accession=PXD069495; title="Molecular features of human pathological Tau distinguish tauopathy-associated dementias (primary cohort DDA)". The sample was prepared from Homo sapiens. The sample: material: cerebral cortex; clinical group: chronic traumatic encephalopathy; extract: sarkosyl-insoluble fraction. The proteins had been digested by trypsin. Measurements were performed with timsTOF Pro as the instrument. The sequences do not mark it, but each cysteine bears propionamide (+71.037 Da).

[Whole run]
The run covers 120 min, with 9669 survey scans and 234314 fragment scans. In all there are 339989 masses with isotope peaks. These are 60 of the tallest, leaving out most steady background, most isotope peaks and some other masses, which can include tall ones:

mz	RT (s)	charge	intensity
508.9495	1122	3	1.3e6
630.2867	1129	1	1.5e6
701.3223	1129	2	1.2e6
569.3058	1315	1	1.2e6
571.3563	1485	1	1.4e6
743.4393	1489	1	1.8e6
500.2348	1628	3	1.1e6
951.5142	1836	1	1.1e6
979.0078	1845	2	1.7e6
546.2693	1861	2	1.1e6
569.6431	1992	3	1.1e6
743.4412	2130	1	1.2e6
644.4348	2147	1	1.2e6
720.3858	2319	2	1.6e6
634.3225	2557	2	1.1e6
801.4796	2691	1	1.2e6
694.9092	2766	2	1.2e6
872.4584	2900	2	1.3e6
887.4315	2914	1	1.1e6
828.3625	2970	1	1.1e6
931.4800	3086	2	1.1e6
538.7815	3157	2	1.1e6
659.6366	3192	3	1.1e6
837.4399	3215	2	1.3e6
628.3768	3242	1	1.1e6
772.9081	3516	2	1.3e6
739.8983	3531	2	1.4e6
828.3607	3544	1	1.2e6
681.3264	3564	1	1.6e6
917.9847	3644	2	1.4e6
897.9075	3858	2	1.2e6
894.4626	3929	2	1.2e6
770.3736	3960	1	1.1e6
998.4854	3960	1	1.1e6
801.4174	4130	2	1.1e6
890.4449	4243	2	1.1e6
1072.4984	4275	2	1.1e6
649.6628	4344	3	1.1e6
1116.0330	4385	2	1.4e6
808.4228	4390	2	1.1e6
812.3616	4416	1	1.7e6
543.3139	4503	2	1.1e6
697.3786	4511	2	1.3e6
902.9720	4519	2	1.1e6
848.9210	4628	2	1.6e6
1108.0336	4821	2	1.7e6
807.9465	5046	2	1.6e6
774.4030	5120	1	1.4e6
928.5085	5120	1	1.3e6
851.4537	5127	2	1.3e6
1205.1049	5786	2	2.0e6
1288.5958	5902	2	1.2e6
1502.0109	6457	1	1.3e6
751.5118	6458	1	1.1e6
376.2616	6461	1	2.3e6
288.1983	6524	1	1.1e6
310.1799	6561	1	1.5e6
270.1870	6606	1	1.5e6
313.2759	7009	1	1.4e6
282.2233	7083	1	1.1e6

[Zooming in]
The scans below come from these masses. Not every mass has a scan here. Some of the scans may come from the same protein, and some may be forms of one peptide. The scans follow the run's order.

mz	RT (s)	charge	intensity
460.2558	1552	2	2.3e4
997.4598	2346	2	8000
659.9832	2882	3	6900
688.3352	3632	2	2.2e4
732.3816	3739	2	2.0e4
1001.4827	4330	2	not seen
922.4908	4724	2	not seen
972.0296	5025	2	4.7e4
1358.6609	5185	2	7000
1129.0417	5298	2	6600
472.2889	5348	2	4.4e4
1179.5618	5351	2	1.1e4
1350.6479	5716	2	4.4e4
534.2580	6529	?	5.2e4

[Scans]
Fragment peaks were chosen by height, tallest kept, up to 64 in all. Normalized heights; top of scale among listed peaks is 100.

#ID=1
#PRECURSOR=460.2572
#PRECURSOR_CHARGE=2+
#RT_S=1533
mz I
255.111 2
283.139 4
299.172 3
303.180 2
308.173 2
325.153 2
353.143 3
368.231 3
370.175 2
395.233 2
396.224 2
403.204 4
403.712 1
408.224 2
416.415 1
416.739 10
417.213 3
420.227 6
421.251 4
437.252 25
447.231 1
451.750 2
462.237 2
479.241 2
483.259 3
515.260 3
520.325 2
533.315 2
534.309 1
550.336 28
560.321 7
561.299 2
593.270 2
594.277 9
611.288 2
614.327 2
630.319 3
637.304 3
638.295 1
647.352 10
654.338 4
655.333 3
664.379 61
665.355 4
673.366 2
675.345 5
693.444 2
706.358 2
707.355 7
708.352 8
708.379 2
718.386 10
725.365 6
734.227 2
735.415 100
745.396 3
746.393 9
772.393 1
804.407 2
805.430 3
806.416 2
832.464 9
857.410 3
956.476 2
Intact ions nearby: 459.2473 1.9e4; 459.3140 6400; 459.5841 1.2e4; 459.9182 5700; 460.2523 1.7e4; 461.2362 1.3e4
Peak assignments:
437.252  y3 +YVR
550.336  y4 +L
664.379  y5 +N
735.415  y6 +A
832.464  y7 +P
416.739  y7^2
370.175  b4
483.259  b5 +L
745.396  b7 +YV
420.227  y3-NH3
533.315  y4-NH3
647.352  y5-NH3
718.386  y6-NH3
408.224  y7-NH3^2
353.143  b4-NH3
283.139  int(PAN)
299.172  int(ANL)
396.224  int(PANL)
462.237  int(ANLY)
Assignment: SPANLYVR
Confidence: 0.99
Other possibilities: none
Source protein: Receptor-type tyrosine-protein phosphatase S (PTPRS, Q13332)

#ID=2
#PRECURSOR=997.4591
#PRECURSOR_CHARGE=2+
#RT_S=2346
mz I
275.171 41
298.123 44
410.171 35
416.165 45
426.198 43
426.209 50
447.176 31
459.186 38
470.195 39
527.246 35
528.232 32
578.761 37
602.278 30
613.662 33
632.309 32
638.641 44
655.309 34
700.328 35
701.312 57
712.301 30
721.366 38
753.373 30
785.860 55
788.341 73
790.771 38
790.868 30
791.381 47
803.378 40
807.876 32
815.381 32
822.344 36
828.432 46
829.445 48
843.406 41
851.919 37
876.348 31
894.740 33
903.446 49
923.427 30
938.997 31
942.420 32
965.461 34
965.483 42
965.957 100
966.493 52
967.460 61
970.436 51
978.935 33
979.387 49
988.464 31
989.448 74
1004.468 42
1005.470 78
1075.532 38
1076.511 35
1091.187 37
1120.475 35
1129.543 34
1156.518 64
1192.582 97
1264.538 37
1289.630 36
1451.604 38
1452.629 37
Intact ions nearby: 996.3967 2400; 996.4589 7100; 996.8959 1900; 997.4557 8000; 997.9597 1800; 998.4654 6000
Peak assignments:
275.171  y2 +QK
632.309  y5 +GNW
828.432  y7 +PV
965.483  y8 +H
426.198  b3 +VYY
527.246  b4 +T
1076.511  y9-H2O
701.312  b12-H2O^2
Assignment: VYYTM(ox)EPEHPVGNWQK
Confidence: 0.90
Other possibilities: none
Source protein: Receptor-type tyrosine-protein phosphatase S (PTPRS, Q13332)

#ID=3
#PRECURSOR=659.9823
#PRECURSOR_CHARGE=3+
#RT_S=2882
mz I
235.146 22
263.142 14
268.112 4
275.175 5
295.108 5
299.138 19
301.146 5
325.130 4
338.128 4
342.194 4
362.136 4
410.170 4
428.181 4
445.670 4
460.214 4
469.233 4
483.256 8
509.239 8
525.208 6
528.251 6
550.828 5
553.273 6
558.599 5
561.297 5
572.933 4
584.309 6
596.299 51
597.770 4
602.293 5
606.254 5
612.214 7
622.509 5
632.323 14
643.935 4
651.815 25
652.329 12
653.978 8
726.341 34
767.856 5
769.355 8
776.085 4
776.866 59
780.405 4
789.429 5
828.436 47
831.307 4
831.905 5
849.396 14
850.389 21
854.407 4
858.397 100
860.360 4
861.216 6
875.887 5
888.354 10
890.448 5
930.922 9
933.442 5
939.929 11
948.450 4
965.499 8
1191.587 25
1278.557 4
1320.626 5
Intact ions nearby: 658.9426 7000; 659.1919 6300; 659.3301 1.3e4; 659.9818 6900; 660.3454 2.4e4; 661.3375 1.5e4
Against scan 2, the neutral mass is about 15.98 Da lighter. Recurring here: scan 2's y2, y5, y7 and y8.
Peak assignments:
275.175  y2 +QK
632.323  y5 +GNW
828.436  y7 +PV
965.499  y8 +H
483.256  y8^2
1191.587  y10 +PE
596.299  y10^2
1320.626  y11 +E
726.341  y12^2 +M
776.866  y13^2 +T
858.397  y14^2 +Y
939.929  y15^2 +Y
263.142  b2 +VY
651.815  y11-H2O^2
767.856  y13-H2O^2
849.396  y14-H2O^2
930.922  y15-H2O^2
509.239  b4-H2O
235.146  a2
653.978  precursor-H2O^3
362.136  int(TME)
410.170  int(YYT-H2O)
428.181  int(YYT)
Assignment: VYYTMEPEHPVGNWQK
Confidence: 0.99
Other possibilities: none
Source protein: Receptor-type tyrosine-protein phosphatase S (PTPRS, Q13332)

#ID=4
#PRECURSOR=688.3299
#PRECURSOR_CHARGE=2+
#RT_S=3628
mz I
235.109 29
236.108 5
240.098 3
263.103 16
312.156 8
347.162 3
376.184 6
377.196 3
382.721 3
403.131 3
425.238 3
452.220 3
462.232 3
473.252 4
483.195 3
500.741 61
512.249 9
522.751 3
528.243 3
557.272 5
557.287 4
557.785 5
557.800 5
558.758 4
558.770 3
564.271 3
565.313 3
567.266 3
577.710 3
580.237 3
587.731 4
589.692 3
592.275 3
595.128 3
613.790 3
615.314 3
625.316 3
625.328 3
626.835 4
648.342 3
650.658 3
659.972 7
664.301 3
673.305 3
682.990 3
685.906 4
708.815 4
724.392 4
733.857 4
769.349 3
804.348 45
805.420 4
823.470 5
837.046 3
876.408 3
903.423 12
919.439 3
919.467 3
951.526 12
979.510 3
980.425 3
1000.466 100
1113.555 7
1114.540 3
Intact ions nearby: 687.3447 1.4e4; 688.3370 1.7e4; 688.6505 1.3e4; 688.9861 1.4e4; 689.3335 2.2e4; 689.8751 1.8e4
Peak assignments:
347.162  y3 +N(deam)GR
592.275  y6 +SAS
804.348  y8 +DP
903.423  y9 +V
452.220  y9^2
1000.466  y10 +P
500.741  y10^2
1113.555  y11 +L
557.287  y11^2
263.103  b2 +DF
376.184  b3 +L
235.109  a2
312.156  int(PVD)
425.238  int(LPVD)
Assignment: DFLPVDPSASN(deam)GR
Confidence: 0.90
Other possibilities: none
Source protein: Receptor-type tyrosine-protein phosphatase S (PTPRS, Q13332)

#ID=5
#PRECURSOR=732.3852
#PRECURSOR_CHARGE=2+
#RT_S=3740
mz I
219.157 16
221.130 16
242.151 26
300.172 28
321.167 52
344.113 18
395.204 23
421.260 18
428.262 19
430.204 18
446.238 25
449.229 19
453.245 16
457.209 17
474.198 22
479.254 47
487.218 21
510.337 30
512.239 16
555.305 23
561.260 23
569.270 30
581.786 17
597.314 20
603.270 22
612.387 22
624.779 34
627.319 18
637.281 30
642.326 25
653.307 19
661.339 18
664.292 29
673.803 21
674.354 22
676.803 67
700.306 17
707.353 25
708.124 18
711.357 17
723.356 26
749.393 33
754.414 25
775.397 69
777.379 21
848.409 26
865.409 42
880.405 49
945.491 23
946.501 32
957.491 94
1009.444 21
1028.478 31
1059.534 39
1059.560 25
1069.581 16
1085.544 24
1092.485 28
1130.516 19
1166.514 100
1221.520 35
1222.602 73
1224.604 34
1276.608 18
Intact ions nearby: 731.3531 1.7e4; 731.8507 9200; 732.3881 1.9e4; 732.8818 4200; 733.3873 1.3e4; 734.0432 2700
Peak assignments:
446.238  y4
561.260  y5 +D
674.354  y6 +L
775.397  y7 +T
945.491  y9 +GL
1059.534  y10 +N
1222.602  y11 +Y
242.151  b2 +IQ
Assignment: IQYNGLTLDVDGR
Confidence: 0.99
Other possibilities: none
Source protein: Receptor-type tyrosine-protein phosphatase S (PTPRS, Q13332)

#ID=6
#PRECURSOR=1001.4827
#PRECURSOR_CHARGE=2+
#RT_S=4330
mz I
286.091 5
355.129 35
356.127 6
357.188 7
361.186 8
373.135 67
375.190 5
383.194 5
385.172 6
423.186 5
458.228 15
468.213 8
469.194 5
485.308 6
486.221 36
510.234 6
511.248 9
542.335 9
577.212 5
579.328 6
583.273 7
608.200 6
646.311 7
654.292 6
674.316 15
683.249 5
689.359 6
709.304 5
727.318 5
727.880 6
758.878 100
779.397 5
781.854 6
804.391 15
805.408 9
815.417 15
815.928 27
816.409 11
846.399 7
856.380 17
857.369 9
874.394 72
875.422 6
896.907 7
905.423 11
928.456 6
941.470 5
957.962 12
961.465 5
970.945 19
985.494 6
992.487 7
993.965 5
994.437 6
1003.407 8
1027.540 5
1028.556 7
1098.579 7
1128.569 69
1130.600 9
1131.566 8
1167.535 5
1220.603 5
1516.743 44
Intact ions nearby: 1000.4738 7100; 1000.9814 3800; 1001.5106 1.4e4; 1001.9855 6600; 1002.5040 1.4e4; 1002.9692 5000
Peak assignments:
485.308  y4
542.335  y5 +G
689.359  y6 +M(ox)
804.391  y7 +D
1128.569  y10 +PNI
1516.743  y14
758.878  y14^2
815.417  y15^2 +L
373.135  b3 +EDQ
486.221  b4 +L
583.273  b5 +P
727.318  b7 +SG
874.394  b8 +F
928.456  y17-NH3^2
355.129  b3-H2O
468.213  b4-H2O
469.194  b4-NH3
856.380  b8-H2O
857.369  b8-NH3
458.228  a4
846.399  a8
992.487  precursor-H2O^2
Assignment: EDQLPSGFPNIDM(ox)GPQLK
Confidence: 0.99
Other possibilities: none
Source protein: Receptor-type tyrosine-protein phosphatase S (PTPRS, Q13332)

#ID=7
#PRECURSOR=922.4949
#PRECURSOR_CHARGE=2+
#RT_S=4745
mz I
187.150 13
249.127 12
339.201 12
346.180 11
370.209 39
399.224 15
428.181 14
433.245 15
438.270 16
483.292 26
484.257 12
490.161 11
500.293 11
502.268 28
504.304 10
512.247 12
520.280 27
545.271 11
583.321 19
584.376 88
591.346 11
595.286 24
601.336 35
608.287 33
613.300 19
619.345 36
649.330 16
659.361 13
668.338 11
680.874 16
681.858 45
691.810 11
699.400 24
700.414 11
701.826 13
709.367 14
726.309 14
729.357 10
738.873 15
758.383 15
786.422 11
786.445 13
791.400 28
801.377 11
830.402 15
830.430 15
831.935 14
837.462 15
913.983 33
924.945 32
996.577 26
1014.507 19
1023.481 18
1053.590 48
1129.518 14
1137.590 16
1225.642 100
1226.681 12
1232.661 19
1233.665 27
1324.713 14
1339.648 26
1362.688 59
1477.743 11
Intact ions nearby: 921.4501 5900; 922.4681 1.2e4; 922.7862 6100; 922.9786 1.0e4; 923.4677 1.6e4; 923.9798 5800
Peak assignments:
584.376  y5
699.400  y6 +D
786.445  y7 +S
996.577  y9 +PL
1053.590  y10 +G
1225.642  y12 +GD
1324.713  y13 +V
830.430  y16^2 +FTS
433.245  b4
520.280  b5 +S
619.345  b6 +V
791.400  b8 +GD
502.268  b5-H2O
601.336  b6-H2O
830.402  b9-H2O
1339.648  b14-H2O
913.983  precursor-NH3^2
339.201  int(PIQ)
438.270  int(PIQV)
Assignment: LAFTSVGDGPLSDPIQVK
Confidence: 0.99
Other possibilities: none
Source protein: Receptor-type tyrosine-protein phosphatase S (PTPRS, Q13332)

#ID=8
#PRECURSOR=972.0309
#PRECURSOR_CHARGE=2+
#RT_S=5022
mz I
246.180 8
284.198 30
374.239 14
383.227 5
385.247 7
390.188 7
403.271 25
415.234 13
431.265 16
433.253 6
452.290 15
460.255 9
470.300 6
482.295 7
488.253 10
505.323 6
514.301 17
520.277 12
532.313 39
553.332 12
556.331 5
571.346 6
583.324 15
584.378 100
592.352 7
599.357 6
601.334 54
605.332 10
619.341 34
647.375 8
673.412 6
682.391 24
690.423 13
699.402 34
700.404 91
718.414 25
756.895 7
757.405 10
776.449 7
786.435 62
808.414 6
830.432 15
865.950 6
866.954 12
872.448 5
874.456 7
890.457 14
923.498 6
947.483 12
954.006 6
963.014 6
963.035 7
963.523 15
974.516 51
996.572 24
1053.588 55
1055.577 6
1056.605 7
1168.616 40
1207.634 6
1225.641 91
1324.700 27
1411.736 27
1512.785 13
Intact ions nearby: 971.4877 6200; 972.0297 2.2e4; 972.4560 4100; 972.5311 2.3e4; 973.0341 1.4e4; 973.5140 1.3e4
Relative to scan 7, this peptide measures about 99.07 Da heavier. Recurring here: that scan's y5, y6, y7, y9, y10, y12, y13 and y16^2. Shifted by that mass: that scan's b4 to 532.313 (b5 here), b5 to 619.341 (b6 here), b6 to 718.414 (b7 here), b8 to 890.457 (b9 here).
Peak assignments:
246.180  y2 +VK
374.239  y3 +Q
584.378  y5 +PI
699.402  y6 +D
786.435  y7 +S
996.572  y9 +PL
1053.588  y10 +G
1168.616  y11 +D
1225.641  y12 +G
1324.700  y13 +V
1411.736  y14 +S
1512.785  y15 +T
756.895  y15^2
830.432  y16^2 +F
865.950  y17^2 +A
284.198  b3 +VLA
431.265  b4 +F
532.313  b5 +T
619.341  b6 +S
718.414  b7 +V
890.457  b9 +GD
947.483  b10 +G
470.300  y4-NH3
1207.634  y12-H2O
514.301  b5-H2O
601.334  b6-H2O
700.404  b7-H2O
872.448  b9-H2O
403.271  a4
963.014  precursor-H2O^2
963.523  precursor-NH3^2
Assignment: VLAFTSVGDGPLSDPIQVK
Confidence: 0.99
Other possibilities: none
Source protein: Receptor-type tyrosine-protein phosphatase S (PTPRS, Q13332)

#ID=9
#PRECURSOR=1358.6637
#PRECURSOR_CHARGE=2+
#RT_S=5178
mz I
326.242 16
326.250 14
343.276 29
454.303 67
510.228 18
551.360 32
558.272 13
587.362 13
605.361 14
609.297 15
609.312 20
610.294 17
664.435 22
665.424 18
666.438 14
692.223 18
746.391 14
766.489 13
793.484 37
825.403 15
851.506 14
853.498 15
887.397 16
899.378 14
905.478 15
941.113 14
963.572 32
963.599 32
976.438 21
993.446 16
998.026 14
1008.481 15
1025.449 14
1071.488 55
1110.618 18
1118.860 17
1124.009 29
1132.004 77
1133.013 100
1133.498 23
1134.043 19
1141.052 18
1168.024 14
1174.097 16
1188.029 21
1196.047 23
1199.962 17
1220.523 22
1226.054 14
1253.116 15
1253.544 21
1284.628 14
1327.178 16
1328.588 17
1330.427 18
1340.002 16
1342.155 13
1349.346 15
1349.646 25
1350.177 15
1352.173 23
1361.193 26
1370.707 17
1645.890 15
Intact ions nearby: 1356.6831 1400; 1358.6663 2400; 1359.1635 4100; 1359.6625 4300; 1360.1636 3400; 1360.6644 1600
Peak assignments:
510.228  y4
609.297  y5 +V
1071.488  y9
1132.004  y20^2
1196.047  y21^2 +Q
326.242  b3 +VIL
454.303  b4 +Q
551.360  b5 +P
664.435  b6 +I
793.484  b7 +E
963.599  b9 +GI
1110.618  b10 +M(ox)
1349.646  precursor-H2O^2
1350.177  precursor-NH3^2
Assignment: VILQPIEGIM(ox)GSDYINANYVDGYR
Confidence: 0.90
Other possibilities: none
Source protein: Receptor-type tyrosine-protein phosphatase S (PTPRS, Q13332)

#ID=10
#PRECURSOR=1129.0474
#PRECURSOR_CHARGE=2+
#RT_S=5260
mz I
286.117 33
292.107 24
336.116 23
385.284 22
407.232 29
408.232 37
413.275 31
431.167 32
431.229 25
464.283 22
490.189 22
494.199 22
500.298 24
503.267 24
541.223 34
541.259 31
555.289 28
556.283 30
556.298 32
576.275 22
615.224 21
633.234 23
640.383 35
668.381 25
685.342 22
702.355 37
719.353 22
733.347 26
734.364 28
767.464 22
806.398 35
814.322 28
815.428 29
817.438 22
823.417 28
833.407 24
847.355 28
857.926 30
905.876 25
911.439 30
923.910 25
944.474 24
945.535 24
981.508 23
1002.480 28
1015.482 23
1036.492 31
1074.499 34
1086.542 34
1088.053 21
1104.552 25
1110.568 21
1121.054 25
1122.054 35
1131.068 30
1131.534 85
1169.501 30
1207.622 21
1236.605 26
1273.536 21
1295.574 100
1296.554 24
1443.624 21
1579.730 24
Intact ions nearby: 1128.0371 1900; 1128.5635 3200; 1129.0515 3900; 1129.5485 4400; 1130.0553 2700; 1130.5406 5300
Peak assignments:
407.232  y3 +PYK
806.398  y7
1295.574  y11
413.275  b4
500.298  b5 +S
815.428  b7 +WE
668.381  b6-H2O
944.474  b8-H2O
Assignment: SVLLSWEFPDNYNSPTPYK
Confidence: 0.55
Other possibilities: none
Source protein: Receptor-type tyrosine-protein phosphatase S (PTPRS, Q13332), if the peptide is right

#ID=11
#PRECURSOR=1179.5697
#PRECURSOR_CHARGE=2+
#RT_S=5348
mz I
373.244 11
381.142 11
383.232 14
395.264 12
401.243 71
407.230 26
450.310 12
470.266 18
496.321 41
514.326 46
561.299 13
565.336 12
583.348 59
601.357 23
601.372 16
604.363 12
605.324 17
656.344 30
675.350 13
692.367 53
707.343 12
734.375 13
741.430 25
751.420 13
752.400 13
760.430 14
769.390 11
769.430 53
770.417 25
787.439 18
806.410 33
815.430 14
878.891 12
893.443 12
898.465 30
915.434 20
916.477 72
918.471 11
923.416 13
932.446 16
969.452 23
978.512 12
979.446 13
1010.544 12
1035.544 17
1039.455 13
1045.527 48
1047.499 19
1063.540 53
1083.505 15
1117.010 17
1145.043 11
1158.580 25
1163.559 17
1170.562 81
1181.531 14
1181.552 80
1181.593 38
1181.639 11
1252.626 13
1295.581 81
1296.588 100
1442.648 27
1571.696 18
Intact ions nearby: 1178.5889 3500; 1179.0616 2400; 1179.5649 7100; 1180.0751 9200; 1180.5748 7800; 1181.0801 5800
Peak assignments:
407.230  y3 +PYK
605.324  y5 +PT
692.367  y6 +S
806.410  y7 +N
969.452  y8 +Y
1083.505  y9 +N
1295.581  y11 +PD
1442.648  y12 +F
1571.696  y13 +E
979.446  y16^2 +LSW
401.243  b4
514.326  b5 +L
601.357  b6 +S
787.439  b7 +W
916.477  b8 +E
1063.540  b9 +F
1181.531  y10-NH3
383.232  b4-H2O
496.321  b5-H2O
583.348  b6-H2O
769.430  b7-H2O
898.465  b8-H2O
1045.527  b9-H2O
373.244  a4
1035.544  a9
1170.562  precursor-H2O^2
1296.588  y11+i
Assignment: TSVLLSWEFPDNYNSPTPYK
Confidence: 0.99
Other possibilities: none
Source protein: Receptor-type tyrosine-protein phosphatase S (PTPRS, Q13332)

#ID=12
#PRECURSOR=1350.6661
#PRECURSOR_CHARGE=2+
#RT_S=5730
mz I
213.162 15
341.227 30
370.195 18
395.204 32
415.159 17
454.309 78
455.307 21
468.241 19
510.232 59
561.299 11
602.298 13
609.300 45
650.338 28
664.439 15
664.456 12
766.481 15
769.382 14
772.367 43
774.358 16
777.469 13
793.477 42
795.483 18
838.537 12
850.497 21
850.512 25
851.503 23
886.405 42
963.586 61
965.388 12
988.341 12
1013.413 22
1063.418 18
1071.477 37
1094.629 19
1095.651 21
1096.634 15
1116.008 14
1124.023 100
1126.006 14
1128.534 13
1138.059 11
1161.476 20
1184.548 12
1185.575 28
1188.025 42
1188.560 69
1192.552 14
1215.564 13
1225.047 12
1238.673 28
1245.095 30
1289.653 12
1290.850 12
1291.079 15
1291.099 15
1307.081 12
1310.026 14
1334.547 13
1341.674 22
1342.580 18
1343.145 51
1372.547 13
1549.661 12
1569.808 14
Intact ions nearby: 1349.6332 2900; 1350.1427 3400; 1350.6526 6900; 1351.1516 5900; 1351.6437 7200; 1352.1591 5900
Relative to scan 9, the neutral mass is about 16.00 Da lighter. Recurring here: scan 9's b4, b6, b7, b9, y4, y5 and y9. Moved by the same mass, divided by the ion's charge: scan 9's b10 to 1094.629, y20^2 to 1124.023.
Peak assignments:
395.204  y3 +GYR
510.232  y4 +D
609.300  y5 +V
772.367  y6 +Y
886.405  y7 +N
1071.477  y9 +NA
1184.548  y10 +I
1549.661  y13 +SDY
1124.023  y20^2
213.162  b2 +VI
454.309  b4 +LQ
664.439  b6 +PI
793.477  b7 +E
850.497  b8 +G
963.586  b9 +I
1094.629  b10 +M
1238.673  b12 +GS
1341.674  precursor-H2O^2
468.241  int(QPIE)
851.503  b8+i
Assignment: VILQPIEGIMGSDYINANYVDGYR
Confidence: 0.99
Other possibilities: none
Source protein: Receptor-type tyrosine-protein phosphatase S (PTPRS, Q13332)

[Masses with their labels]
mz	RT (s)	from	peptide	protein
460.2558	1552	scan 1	SPANLYVR	PTPRS
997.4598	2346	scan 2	VYYTM(ox)EPEHPVGNWQK	PTPRS
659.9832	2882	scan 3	VYYTMEPEHPVGNWQK	PTPRS
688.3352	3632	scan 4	DFLPVDPSASN(deam)GR	PTPRS
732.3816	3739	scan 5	IQYNGLTLDVDGR	PTPRS
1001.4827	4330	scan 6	EDQLPSGFPNIDM(ox)GPQLK	PTPRS
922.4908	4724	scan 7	LAFTSVGDGPLSDPIQVK	PTPRS
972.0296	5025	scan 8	VLAFTSVGDGPLSDPIQVK	PTPRS
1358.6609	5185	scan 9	VILQPIEGIM(ox)GSDYINANYVDGYR	PTPRS
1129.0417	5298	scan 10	SVLLSWEFPDNYNSPTPYK (uncertain)	PTPRS, if the peptide is right
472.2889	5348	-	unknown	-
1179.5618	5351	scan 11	TSVLLSWEFPDNYNSPTPYK	PTPRS
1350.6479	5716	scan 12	VILQPIEGIMGSDYINANYVDGYR	PTPRS
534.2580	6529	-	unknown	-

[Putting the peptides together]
- Scans 1, 2, 3, 4, 5, 6, 7, 8, 9, 11 and 12: 9 peptides of Receptor-type tyrosine-protein phosphatase S (PTPRS, Q13332). These scans cover residues 127-144, 171-183, 228-235, 462-477, 501-519, 1048-1080 and 1433-1456 of its 1948 residues. Scan 10 may belong here too.